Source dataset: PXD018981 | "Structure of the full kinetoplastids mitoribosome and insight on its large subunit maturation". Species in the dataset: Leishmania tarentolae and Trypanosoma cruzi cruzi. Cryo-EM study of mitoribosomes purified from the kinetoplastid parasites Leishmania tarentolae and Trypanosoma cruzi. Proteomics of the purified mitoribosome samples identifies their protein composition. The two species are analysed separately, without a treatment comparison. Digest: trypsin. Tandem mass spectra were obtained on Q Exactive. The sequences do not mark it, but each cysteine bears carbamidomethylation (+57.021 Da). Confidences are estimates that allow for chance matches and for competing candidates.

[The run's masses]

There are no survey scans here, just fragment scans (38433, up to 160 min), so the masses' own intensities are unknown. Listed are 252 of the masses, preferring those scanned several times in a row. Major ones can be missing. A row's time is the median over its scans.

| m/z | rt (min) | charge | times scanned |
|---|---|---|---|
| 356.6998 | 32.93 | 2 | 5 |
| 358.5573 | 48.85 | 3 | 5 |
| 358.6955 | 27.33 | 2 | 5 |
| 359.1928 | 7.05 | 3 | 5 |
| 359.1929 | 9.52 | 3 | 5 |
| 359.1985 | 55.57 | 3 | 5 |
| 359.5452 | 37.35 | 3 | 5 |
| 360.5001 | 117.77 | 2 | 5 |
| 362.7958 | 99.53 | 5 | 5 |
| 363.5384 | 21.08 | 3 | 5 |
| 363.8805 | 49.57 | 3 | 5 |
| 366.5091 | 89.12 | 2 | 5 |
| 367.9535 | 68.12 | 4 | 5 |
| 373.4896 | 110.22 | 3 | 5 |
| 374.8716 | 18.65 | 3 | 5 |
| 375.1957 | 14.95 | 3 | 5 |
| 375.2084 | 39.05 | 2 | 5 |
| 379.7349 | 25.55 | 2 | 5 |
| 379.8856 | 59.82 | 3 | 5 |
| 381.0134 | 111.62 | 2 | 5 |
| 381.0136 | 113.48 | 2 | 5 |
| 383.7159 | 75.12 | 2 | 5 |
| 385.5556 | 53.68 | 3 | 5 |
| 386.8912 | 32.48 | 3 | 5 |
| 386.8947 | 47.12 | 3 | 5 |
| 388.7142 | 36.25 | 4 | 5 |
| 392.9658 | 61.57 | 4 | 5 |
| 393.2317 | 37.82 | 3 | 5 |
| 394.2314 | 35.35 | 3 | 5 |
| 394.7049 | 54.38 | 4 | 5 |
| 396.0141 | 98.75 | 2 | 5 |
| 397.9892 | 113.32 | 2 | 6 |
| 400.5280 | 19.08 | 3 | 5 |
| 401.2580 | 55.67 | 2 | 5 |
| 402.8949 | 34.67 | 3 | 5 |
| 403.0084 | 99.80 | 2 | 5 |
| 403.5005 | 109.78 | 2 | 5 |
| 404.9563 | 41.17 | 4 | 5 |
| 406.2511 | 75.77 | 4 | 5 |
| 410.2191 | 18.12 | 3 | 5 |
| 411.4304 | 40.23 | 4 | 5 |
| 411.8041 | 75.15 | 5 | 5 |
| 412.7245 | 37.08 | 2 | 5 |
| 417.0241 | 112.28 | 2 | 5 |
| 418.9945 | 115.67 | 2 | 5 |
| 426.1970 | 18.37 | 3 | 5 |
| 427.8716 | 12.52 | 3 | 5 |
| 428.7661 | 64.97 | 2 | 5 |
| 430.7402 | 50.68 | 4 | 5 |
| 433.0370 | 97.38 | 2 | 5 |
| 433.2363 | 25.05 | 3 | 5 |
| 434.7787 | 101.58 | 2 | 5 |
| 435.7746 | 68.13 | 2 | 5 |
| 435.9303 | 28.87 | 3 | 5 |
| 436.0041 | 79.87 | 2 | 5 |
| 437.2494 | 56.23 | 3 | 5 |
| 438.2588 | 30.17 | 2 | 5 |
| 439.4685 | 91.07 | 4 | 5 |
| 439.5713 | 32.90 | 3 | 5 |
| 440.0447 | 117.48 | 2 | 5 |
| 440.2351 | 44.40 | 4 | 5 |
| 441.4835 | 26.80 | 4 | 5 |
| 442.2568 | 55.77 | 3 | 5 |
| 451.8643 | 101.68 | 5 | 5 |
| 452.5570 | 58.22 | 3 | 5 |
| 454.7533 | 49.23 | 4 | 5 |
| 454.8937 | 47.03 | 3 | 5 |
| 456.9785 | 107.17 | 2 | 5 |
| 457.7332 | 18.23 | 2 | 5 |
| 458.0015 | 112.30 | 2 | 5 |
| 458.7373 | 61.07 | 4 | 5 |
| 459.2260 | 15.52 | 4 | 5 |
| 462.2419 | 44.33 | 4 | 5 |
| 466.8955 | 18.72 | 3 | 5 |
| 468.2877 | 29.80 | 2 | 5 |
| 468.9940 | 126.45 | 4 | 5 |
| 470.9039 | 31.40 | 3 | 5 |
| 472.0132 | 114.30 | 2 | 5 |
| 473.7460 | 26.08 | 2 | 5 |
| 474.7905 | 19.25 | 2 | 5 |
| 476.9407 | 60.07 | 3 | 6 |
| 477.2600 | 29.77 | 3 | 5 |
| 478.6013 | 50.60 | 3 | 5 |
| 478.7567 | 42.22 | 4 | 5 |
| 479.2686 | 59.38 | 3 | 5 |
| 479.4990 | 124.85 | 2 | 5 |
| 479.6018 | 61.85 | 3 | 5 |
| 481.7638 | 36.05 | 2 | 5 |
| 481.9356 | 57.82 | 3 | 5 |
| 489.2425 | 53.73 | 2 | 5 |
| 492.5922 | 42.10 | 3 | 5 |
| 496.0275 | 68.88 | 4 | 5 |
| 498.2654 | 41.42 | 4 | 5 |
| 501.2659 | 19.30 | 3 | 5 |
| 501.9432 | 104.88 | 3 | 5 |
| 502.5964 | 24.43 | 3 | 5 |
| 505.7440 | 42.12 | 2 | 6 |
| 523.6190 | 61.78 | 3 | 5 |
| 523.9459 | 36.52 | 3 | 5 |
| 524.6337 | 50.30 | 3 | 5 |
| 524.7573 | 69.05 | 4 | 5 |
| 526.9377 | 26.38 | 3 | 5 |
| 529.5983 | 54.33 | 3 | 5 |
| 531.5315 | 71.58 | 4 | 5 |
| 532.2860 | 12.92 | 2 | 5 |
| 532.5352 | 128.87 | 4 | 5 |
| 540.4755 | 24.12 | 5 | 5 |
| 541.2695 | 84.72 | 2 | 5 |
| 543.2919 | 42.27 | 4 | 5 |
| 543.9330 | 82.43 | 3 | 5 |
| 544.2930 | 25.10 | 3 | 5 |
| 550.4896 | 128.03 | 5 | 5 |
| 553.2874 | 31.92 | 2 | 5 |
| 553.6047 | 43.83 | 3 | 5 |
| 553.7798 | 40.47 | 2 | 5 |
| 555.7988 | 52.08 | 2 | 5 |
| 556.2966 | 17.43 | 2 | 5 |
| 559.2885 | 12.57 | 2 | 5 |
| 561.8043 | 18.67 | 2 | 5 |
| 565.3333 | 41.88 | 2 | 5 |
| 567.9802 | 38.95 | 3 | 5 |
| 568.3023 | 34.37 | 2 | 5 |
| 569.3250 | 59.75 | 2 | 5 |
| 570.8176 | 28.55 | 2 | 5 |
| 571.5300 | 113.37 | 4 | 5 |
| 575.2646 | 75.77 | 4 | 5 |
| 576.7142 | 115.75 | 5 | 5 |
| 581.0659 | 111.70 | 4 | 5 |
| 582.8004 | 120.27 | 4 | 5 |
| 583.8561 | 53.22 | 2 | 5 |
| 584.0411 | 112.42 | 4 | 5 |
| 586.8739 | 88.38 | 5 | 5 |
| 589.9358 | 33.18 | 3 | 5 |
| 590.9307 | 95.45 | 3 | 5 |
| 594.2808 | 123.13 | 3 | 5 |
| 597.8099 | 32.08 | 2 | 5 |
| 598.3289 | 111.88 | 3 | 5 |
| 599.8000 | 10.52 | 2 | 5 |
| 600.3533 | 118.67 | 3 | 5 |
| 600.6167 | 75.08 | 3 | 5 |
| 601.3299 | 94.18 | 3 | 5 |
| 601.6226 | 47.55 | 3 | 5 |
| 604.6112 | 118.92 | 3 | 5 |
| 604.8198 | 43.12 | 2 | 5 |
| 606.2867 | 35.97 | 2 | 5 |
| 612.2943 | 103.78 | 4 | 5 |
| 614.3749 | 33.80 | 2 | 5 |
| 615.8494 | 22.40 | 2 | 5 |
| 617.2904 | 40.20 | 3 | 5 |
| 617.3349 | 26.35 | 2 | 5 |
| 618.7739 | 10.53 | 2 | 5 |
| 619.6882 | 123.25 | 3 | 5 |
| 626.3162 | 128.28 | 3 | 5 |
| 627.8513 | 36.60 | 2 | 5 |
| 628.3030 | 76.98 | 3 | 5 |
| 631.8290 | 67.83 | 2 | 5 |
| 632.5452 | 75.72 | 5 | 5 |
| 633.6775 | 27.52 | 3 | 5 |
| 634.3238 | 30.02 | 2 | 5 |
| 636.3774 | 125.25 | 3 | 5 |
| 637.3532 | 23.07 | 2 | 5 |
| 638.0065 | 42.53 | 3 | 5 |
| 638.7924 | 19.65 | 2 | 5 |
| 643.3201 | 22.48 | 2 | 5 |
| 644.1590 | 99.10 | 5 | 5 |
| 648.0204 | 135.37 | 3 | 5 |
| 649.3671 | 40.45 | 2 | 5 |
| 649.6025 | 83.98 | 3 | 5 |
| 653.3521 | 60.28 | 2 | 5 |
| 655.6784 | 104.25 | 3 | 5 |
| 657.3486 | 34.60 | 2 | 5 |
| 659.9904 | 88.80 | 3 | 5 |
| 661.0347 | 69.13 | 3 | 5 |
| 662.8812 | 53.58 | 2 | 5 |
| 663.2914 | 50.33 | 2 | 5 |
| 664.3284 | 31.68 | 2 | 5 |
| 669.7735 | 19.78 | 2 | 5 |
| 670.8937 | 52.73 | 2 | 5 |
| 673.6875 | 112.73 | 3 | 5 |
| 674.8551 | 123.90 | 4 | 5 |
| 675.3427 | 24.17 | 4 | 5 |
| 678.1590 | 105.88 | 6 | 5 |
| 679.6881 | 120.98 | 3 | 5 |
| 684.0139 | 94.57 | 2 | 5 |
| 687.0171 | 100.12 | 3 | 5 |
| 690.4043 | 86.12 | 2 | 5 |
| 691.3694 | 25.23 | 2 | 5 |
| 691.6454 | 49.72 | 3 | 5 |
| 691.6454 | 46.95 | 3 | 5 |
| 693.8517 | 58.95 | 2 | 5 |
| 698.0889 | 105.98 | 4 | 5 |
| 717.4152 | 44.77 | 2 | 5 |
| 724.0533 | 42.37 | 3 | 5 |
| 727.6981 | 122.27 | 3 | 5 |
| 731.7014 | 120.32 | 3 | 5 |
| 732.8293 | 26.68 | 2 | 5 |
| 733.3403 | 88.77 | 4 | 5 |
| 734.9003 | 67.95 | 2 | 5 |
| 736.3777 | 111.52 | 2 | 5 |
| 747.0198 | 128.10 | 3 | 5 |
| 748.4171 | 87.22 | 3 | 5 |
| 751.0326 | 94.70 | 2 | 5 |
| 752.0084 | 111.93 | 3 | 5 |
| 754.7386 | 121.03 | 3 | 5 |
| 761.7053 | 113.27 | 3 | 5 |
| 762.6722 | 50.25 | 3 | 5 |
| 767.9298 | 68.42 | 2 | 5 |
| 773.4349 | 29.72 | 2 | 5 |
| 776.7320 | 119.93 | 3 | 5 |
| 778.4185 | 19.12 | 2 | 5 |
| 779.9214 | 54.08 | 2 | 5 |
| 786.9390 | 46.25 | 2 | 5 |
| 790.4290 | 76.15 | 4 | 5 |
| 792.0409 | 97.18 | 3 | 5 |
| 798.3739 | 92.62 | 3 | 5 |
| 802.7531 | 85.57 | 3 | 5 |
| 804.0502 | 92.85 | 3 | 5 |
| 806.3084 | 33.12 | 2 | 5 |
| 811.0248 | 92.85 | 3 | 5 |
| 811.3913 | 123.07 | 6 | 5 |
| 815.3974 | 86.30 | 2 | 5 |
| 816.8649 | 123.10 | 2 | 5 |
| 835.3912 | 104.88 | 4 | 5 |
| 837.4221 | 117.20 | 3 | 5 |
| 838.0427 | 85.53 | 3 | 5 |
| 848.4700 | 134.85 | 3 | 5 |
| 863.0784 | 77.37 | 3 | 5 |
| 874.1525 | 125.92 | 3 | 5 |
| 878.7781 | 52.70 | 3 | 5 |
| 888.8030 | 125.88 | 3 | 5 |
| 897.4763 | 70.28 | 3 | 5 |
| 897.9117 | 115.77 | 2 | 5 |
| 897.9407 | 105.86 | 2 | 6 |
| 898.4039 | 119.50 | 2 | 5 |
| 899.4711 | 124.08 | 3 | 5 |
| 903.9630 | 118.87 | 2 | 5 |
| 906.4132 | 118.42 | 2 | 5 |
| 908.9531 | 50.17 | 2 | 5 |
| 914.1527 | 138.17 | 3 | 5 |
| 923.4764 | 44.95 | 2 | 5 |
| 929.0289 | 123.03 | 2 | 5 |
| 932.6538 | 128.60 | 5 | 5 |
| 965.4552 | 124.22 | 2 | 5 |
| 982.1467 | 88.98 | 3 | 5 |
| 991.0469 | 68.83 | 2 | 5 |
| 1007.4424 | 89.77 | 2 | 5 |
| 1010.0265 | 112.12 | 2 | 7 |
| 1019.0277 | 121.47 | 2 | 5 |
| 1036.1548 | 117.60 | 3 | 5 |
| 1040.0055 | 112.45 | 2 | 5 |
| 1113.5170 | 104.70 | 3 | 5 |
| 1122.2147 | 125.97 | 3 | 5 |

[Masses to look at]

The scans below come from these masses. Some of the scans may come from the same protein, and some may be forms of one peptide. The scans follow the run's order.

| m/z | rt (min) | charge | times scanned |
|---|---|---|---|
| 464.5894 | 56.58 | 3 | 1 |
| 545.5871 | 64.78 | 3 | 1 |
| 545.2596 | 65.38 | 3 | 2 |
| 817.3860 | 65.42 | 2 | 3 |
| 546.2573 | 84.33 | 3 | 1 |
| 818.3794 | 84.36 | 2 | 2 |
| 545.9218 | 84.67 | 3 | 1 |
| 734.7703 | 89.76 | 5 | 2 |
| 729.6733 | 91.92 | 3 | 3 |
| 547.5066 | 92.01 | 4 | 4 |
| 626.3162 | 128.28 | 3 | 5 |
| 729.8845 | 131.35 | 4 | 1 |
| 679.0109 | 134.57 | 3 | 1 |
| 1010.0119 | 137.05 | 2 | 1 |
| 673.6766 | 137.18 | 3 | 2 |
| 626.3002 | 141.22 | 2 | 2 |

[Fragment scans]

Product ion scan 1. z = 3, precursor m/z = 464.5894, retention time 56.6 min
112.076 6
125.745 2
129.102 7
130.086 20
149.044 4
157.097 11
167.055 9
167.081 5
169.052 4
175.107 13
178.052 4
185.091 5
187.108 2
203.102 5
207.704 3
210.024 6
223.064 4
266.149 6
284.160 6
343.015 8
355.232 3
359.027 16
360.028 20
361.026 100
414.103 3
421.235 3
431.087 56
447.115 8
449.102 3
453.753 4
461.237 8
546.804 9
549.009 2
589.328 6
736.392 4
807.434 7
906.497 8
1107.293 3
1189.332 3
Fragment assignments:
461.237	y4
589.328	y5
736.392	y6
807.434	y7
906.497	y8
453.753	y8^2+
546.804	y10^2+
203.102	b2
129.102	y1-H2O
130.086	y1-NH3
185.091	b2-H2O
175.107	a2
266.149	PSV-H2O internal
284.160	PSV internal
Potential peptides:
1. TTPSVVAFKGQEK | 99%

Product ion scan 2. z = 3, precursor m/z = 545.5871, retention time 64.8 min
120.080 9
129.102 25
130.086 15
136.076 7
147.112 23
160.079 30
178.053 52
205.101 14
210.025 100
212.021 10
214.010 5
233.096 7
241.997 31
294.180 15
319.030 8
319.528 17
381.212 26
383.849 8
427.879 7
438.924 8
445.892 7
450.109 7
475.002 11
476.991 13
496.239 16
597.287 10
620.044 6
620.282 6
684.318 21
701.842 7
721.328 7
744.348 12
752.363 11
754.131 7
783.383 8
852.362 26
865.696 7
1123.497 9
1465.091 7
Fragment assignments:
147.112	y1
294.180	y2
381.212	y3
496.239	y4
597.287	y5
684.318	y6
783.383	y7
701.842	y12^2+
752.363	y13^2+
233.096	b2
852.362	b7
129.102	y1-H2O
130.086	y1-NH3
205.101	a2
120.080	imm F
136.076	imm Y
Potential peptides:
1. MTYREGNVSTN[Deamidated]SFK | 99%

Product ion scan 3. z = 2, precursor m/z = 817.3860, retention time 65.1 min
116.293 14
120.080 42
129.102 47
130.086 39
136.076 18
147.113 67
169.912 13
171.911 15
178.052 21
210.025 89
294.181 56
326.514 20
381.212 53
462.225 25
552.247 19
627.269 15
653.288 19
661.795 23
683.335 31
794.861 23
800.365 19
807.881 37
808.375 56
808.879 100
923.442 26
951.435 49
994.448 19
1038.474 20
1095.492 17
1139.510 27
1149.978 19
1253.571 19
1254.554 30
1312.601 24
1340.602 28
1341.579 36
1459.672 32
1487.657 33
Against scan 2, the neutral mass is about 0.98 Da lighter. The peaks in common include that scan's y1, y2 and y3. Moved by the same mass: that scan's y6 to 683.335.
Fragment assignments:
147.113	y1
294.181	y2
381.212	y3
683.335	y6
951.435	b8
1038.474	b9
1139.510	b10
1487.657	b13
129.102	y1-H2O
130.086	y1-NH3
661.795	b12-H2O^2+
923.442	a8
808.375	prec-H2O^2+
808.879	prec-NH3^2+
120.080	imm F
136.076	imm Y
Potential peptides:
1. MTYREGNVSTNSFK | 90%

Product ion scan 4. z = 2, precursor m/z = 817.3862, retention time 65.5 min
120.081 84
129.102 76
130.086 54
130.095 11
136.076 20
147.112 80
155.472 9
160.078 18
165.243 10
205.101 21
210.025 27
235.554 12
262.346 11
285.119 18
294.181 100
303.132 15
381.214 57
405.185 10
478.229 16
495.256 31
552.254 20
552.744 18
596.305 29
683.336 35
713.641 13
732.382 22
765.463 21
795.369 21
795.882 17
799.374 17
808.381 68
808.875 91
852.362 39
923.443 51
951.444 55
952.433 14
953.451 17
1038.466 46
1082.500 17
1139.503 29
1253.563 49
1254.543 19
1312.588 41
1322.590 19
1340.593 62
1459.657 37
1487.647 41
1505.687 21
Same precursor as scan 3 and at about the same time. Recurring here: scan 3's b8, b9, b10, b13, y1, y2, y3 and y6.
Fragment assignments:
147.112	y1
294.181	y2
381.214	y3
495.256	y4
596.305	y5
683.336	y6
953.451	y9
1082.500	y10
552.254	b4
852.362	b7
951.444	b8
1038.466	b9
1139.503	b10
1253.563	b11
1340.593	b12
1487.647	b13
129.102	y1-H2O
130.086	y1-NH3
478.229	y4-NH3
1322.590	b12-H2O
205.101	a2
923.443	a8
1312.588	a12
1459.657	a13
808.381	prec-H2O^2+
808.875	prec-NH3^2+
285.119	STN-H2O internal
303.132	STN internal
120.081	imm F
136.076	imm Y
Potential peptides:
1. MTYREGNVSTNSFK | 99%

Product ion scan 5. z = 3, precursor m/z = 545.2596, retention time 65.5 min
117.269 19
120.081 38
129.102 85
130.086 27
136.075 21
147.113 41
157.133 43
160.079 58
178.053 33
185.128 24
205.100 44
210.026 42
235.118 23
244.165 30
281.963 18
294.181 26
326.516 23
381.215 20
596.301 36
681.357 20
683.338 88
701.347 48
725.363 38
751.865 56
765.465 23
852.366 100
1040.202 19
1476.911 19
Same neutral mass as scan 3, in a different charge state and at about the same time. Recurring here: scan 3's y1, y2, y3 and y6.
Fragment assignments:
147.113	y1
294.181	y2
381.215	y3
596.301	y5
683.338	y6
701.347	y12^2+
751.865	y13^2+
852.366	b7
129.102	y1-H2O
130.086	y1-NH3
205.100	a2
120.081	imm F
136.075	imm Y
Potential peptides:
1. MTYREGNVSTNSFK | 99%

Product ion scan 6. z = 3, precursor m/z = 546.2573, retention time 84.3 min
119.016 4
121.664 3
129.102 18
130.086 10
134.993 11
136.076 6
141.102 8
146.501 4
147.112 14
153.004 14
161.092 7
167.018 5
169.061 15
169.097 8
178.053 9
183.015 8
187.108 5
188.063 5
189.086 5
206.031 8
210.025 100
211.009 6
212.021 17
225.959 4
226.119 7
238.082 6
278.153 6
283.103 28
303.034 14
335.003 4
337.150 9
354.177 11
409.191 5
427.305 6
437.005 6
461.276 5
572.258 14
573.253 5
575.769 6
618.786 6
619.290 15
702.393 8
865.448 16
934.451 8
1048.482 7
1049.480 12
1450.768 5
Fragment assignments:
147.112	y1
278.153	y2
409.191	y3
572.258	y4
934.451	y7
1048.482	y8
618.786	y10^2+
129.102	y1-H2O
130.086	y1-NH3
169.061	b2-H2O
283.103	b3-H2O
136.076	imm Y
619.290	y10^2+ M+1
1049.480	y8 M+1
Potential peptides:
1. EGNVSTNSFKYMMK as its M+1 isotope | 98%

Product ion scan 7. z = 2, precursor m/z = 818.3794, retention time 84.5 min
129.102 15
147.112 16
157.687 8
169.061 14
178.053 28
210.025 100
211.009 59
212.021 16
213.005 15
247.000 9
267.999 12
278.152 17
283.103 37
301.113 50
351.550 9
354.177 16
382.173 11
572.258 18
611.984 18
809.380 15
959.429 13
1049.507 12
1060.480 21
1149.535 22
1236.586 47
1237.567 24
Fragment assignments:
147.112	y1
278.152	y2
572.258	y4
1149.535	y9
1236.586	y10
301.113	b3
129.102	y1-H2O
169.061	b2-H2O
283.103	b3-H2O
382.173	b4-H2O
809.380	prec-H2O^2+
Potential peptides:
1. EGNVSTNSFKYMMK | 90%

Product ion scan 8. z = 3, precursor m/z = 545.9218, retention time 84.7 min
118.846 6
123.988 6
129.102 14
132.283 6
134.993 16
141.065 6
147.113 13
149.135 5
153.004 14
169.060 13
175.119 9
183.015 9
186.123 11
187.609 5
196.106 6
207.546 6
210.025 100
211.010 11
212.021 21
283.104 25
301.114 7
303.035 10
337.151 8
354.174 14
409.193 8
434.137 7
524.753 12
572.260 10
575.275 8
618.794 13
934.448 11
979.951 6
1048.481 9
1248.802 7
The same neutral mass as scan 7, at another charge and at about the same time. The peaks in common include that scan's b3, y1 and y4.
Fragment assignments:
147.113	y1
409.193	y3
572.260	y4
934.448	y7
1048.481	y8
524.753	y8^2+
575.275	y9^2+
618.794	y10^2+
301.114	b3
129.102	y1-H2O
169.060	b2-H2O
283.104	b3-H2O
Potential peptides:
1. EGNVSTNSFKYMMK | 99%

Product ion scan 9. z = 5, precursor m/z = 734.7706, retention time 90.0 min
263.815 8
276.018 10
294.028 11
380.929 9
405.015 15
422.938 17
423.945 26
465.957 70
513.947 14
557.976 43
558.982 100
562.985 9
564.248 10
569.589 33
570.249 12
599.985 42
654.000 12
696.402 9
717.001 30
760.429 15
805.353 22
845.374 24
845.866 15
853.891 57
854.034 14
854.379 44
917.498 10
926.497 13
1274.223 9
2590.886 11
Fragment assignments: none made
Potential peptides: unknown

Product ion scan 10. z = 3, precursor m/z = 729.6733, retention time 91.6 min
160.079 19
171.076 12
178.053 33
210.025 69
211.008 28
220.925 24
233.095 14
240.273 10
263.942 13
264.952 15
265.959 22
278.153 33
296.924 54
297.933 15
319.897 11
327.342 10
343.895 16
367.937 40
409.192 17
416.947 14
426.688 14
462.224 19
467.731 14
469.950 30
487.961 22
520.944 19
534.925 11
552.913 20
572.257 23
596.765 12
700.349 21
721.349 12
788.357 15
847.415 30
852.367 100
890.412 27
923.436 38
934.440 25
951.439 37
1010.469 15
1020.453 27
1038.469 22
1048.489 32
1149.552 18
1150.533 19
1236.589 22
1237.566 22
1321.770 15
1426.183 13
Relative to scan 7, the neutral mass is about 551.25 Da heavier. Shared peaks include scan 7's y2, y4, y9 and y10. Shifted by that mass: that scan's b3 to 852.367 (b7 here).
Fragment assignments:
278.153	y2
409.192	y3
572.257	y4
700.349	y5
847.415	y6
934.440	y7
467.731	y7^2+
1048.489	y8
1149.552	y9
1236.589	y10
233.095	b2
852.367	b7
426.688	b7^2+
951.439	b8
1038.469	b9
1020.453	b9-H2O
923.436	a8
1010.469	a9
Potential peptides:
1. MTYREGNVSTNSFKYMMK | 99%

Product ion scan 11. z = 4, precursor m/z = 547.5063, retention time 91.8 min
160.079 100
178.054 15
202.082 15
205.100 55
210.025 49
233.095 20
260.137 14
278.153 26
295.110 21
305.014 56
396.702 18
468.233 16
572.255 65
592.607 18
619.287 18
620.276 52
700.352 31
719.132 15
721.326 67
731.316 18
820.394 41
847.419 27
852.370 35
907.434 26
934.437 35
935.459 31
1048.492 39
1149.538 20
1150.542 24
Same neutral mass as scan 10, in a different charge state and at about the same time. Recurring here: that scan's b2, b7, y2, y4, y5, y6, y8 and y9.
Fragment assignments:
278.153	y2
205.100	y3^2+
572.255	y4
700.352	y5
847.419	y6
1048.492	y8
1149.538	y9
233.095	b2
852.370	b7
1150.542	y9 M+1
Potential peptides:
1. MTYREGNVSTNSFKYMMK | 99%

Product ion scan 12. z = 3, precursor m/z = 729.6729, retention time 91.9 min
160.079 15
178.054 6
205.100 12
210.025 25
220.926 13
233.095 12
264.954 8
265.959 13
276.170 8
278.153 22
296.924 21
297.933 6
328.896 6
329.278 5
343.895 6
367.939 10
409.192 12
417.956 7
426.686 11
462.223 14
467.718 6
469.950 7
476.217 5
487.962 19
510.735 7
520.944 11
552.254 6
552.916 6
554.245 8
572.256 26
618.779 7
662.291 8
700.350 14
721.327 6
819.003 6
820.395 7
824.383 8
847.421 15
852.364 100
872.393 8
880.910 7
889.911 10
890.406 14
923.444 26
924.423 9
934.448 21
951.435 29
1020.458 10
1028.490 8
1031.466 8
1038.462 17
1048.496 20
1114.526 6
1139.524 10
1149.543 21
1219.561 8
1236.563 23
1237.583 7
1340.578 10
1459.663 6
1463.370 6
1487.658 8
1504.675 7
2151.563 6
The same neutral mass as scan 11, at another charge and at about the same time. Recurring here: scan 11's b7, y2, y3^2+, y4, y5, y6, y8 and y9.
Fragment assignments:
278.153	y2
409.192	y3
205.100	y3^2+
572.256	y4
700.350	y5
847.421	y6
934.448	y7
1048.496	y8
1149.543	y9
1236.563	y10
618.779	y10^2+
1028.490	y17^2+
233.095	b2
552.254	b4
852.364	b7
426.686	b7^2+
951.435	b8
476.217	b8^2+
1038.462	b9
1139.524	b10
1340.578	b12
1487.658	b13
889.911	b15^2+
554.245	y4-H2O
1031.466	y8-NH3
1219.561	y10-NH3
1020.458	b9-H2O
510.735	b9-H2O^2+
662.291	b12-NH3^2+
880.910	b15-H2O^2+
923.444	a8
1459.663	a13
276.170	FK internal
890.406	b15^2+ M+1
Potential peptides:
1. MTYREGNVSTNSFKYMMK | 99%

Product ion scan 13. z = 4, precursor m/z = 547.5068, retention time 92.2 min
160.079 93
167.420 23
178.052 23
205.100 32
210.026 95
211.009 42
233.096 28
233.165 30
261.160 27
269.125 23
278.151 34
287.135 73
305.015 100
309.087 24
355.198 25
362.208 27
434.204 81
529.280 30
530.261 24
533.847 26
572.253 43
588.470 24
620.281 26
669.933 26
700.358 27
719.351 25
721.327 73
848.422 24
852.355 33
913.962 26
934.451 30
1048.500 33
Same neutral mass as scan 10, in a different charge state. The peaks in common include scan 10's b2, b7, y2, y4, y5, y7 and y8.
Fragment assignments:
278.151	y2
205.100	y3^2+
572.253	y4
700.358	y5
934.451	y7
1048.500	y8
233.096	b2
852.355	b7
Potential peptides:
1. MTYREGNVSTNSFKYMMK | 90%

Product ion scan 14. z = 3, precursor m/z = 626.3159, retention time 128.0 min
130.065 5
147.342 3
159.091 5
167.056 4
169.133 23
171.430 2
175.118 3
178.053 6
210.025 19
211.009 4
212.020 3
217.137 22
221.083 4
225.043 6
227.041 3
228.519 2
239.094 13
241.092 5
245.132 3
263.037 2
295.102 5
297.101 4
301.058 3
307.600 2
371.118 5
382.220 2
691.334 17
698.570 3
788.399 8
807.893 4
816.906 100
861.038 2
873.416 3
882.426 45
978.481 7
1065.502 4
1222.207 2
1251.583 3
Fragment assignments:
175.118	y1
691.334	y5
978.481	y8
1065.502	y9
1251.583	y10
788.399	y13^2+
816.906	y14^2+
882.426	y15^2+
245.132	b2
807.893	y14-H2O^2+
873.416	y15-H2O^2+
217.137	a2
382.220	GPAR internal
159.091	imm W
Potential peptides:
1. IMGPARWSSSIGCIWR | 99%

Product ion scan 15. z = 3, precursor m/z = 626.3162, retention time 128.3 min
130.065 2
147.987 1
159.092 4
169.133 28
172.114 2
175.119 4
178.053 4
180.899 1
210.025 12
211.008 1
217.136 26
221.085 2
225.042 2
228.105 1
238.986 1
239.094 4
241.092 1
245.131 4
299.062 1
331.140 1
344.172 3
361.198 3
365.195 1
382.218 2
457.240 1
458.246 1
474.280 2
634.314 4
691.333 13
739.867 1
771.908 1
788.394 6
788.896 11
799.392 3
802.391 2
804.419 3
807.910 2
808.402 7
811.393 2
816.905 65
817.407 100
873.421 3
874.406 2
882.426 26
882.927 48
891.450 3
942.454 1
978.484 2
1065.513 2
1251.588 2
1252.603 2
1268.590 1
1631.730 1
Same precursor as scan 14 and at about the same time. Shared peaks include that scan's y1, y5, y8, y9, y10, y13^2+, y14^2+ and y15^2+.
Fragment assignments:
175.119	y1
361.198	y2
474.280	y3
634.314	y4
691.333	y5
804.419	y6
891.450	y7
978.484	y8
1065.513	y9
1251.588	y10
739.867	y12^2+
788.394	y13^2+
816.905	y14^2+
882.426	y15^2+
245.131	b2
344.172	y2-NH3
873.421	y15-H2O^2+
217.136	a2
331.140	IGC internal
382.218	GPAR internal
159.092	imm W
817.407	y14^2+ M+1
882.927	y15^2+ M+1
Potential peptides:
1. IMGPARWSSSIGCIWR | 99%

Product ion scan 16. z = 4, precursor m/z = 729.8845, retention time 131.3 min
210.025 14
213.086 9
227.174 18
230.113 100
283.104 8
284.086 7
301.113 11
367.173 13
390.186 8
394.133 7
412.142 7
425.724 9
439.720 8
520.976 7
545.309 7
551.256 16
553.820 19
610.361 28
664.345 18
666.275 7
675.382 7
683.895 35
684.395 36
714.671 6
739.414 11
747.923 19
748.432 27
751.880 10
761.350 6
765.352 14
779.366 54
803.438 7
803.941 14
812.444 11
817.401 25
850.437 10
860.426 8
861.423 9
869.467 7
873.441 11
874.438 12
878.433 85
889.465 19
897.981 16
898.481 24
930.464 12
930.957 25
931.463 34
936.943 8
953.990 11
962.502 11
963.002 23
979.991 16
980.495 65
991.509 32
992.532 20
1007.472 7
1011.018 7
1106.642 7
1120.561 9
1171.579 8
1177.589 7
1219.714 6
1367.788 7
Fragment assignments: none made
Potential peptides: unidentified

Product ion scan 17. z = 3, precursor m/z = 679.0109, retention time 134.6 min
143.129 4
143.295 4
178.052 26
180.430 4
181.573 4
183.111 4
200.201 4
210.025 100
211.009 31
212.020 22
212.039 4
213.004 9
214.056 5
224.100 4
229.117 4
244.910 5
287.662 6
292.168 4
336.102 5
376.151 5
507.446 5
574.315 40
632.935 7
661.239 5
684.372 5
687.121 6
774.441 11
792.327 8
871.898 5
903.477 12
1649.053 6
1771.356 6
Fragment assignments:
574.315	y6
287.662	y6^2+
774.441	y8
903.477	y9
336.102	b3
792.327	b7
661.239	b6-H2O
376.151	M[Oxidation]LD internal
Potential peptides:
1. GMM[Oxidation]LDDLLQVESIPGSVSK | 50%
2. GM[Oxidation]MLDDLLQVESIPGSVSK | 40%

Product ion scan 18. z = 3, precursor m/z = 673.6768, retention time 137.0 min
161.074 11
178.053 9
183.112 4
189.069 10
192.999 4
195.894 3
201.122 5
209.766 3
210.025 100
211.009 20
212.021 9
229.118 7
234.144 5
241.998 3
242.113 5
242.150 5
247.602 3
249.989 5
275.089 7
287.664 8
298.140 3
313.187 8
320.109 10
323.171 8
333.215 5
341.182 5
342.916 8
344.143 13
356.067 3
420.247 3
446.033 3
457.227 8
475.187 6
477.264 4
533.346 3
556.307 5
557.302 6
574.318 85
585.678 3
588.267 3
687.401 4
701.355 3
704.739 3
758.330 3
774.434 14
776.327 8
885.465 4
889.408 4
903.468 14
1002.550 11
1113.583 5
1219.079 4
Fragment assignments:
234.144	y2
333.215	y3
420.247	y4
477.264	y5
574.318	y6
287.664	y6^2+
687.401	y7
774.434	y8
903.468	y9
1002.550	y10
189.069	b2
320.109	b3
776.327	b7
889.408	b8
556.307	y6-H2O
557.302	y6-NH3
885.465	y9-H2O
1113.583	y11-NH3
758.330	b7-H2O
161.074	a2
183.112	SI-H2O internal
201.122	SI internal
229.118	LD internal
242.113	PGS internal
242.150	LQ internal
341.182	PGSV internal
344.143	LDD internal
457.227	LDDL internal
475.187	MLDD internal
Potential peptides:
1. GMMLDDLLQVESIPGSVSK | 99%

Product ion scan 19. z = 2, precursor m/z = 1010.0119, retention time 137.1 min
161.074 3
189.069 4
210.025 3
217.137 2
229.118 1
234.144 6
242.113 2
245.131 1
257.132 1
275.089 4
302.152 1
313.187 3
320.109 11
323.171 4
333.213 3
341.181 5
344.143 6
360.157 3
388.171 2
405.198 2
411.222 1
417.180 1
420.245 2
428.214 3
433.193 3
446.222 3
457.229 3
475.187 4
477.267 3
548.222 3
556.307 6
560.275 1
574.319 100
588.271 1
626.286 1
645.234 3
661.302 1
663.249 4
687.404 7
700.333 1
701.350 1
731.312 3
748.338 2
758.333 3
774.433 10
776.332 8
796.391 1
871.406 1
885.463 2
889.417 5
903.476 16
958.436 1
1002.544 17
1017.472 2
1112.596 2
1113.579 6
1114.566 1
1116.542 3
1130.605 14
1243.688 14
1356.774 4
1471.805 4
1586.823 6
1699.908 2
Same neutral mass as scan 18, at another charge and at about the same time. Shared peaks include scan 18's y3, y4, y5, y6, y7, y8, y9 and y10.
Fragment assignments:
234.144	y2
333.213	y3
420.245	y4
477.267	y5
574.319	y6
687.404	y7
774.433	y8
903.476	y9
1002.544	y10
1130.605	y11
1243.688	y12
1356.774	y13
1471.805	y14
1586.823	y15
1699.908	y16
189.069	b2
320.109	b3
433.193	b4
548.222	b5
663.249	b6
776.332	b7
889.417	b8
1017.472	b9
1116.542	b10
556.307	y6-H2O
885.463	y9-H2O
1112.596	y11-H2O
1113.579	y11-NH3
645.234	b6-H2O
871.406	b8-H2O
161.074	a2
405.198	a4
748.338	a7
217.137	ML-CO internal
229.118	LD internal
242.113	PGS internal
245.131	ML internal
341.181	PGSV internal
344.143	LDD internal
360.157	MLD internal
428.214	PGSVS internal
457.229	LDDL internal
475.187	MLDD internal
Potential peptides:
1. GMMLDDLLQVESIPGSVSK | 99%

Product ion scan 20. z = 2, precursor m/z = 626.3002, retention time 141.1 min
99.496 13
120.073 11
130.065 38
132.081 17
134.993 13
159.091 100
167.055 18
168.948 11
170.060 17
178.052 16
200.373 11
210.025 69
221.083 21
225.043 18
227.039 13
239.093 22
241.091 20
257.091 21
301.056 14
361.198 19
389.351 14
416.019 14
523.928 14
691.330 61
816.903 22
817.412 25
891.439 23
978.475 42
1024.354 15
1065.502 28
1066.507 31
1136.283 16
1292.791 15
Against scan 14, the neutral mass is about 625.34 Da lighter. The peaks in common include scan 14's y5, y8 and y9.
Fragment assignments:
361.198	y2
691.330	y5
891.439	y7
978.475	y8
1065.502	y9
159.091	imm W
1066.507	y9 M+1
Potential peptides:
1. WSSSIGCIWR | 99%

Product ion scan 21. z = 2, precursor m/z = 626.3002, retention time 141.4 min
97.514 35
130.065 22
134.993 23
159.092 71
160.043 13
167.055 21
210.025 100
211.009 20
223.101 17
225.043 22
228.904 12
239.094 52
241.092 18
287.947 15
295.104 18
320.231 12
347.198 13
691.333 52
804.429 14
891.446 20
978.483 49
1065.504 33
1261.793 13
The same precursor as scan 20 and at about the same time. The peaks in common include scan 20's y5, y7, y8 and y9.
Fragment assignments:
691.333	y5
804.429	y6
891.446	y7
978.483	y8
1065.504	y9
159.092	imm W
Potential peptides:
1. WSSSIGCIWR | 99%

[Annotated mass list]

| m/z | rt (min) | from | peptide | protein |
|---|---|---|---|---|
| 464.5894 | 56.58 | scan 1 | TTPSVVAFKGQEK | Putative heat shock 70 kDa protein, mitochondrial (A0A2V2VMC7) |
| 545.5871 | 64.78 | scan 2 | MTYREGNVSTN[Deamidated]SFK | NIPSNAP domain-containing protein (A0A2V2WKI6) |
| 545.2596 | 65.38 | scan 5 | MTYREGNVSTNSFK | NIPSNAP domain-containing protein (A0A2V2WKI6) |
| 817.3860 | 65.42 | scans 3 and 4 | MTYREGNVSTNSFK | NIPSNAP domain-containing protein (A0A2V2WKI6) |
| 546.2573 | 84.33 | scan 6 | EGNVSTNSFKYMMK as its M+1 isotope | NIPSNAP domain-containing protein (A0A2V2WKI6) |
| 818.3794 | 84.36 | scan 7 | EGNVSTNSFKYMMK | NIPSNAP domain-containing protein (A0A2V2WKI6) |
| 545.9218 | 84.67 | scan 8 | EGNVSTNSFKYMMK | NIPSNAP domain-containing protein (A0A2V2WKI6) |
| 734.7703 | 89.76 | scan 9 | no label | - |
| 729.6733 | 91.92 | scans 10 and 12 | MTYREGNVSTNSFKYMMK | NIPSNAP domain-containing protein (A0A2V2WKI6) |
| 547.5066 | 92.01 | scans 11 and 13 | MTYREGNVSTNSFKYMMK | NIPSNAP domain-containing protein (A0A2V2WKI6) |
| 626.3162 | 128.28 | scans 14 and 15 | IMGPARWSSSIGCIWR | NIPSNAP domain-containing protein (A0A2V2WKI6) |
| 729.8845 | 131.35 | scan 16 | no label | - |
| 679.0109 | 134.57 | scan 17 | GMM[Oxidation]LDDLLQVESIPGSVSK (site uncertain) | NIPSNAP domain-containing protein (A0A2V2WKI6) |
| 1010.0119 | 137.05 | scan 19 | GMMLDDLLQVESIPGSVSK | NIPSNAP domain-containing protein (A0A2V2WKI6) |
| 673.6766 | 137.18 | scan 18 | GMMLDDLLQVESIPGSVSK | NIPSNAP domain-containing protein (A0A2V2WKI6) |
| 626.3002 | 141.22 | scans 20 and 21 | WSSSIGCIWR | NIPSNAP domain-containing protein (A0A2V2WKI6) |

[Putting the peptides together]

- Scans 2, 3, 4, 5, 6, 7, 8, 10, 11, 12, 13, 14, 15, 17, 18, 19, 20 and 21: 6 peptides of NIPSNAP domain-containing protein (C3747_85g204, A0A2V2WKI6, Trypanosoma cruzi). These scans cover residues 110-127 and 164-198 of its 198 residues.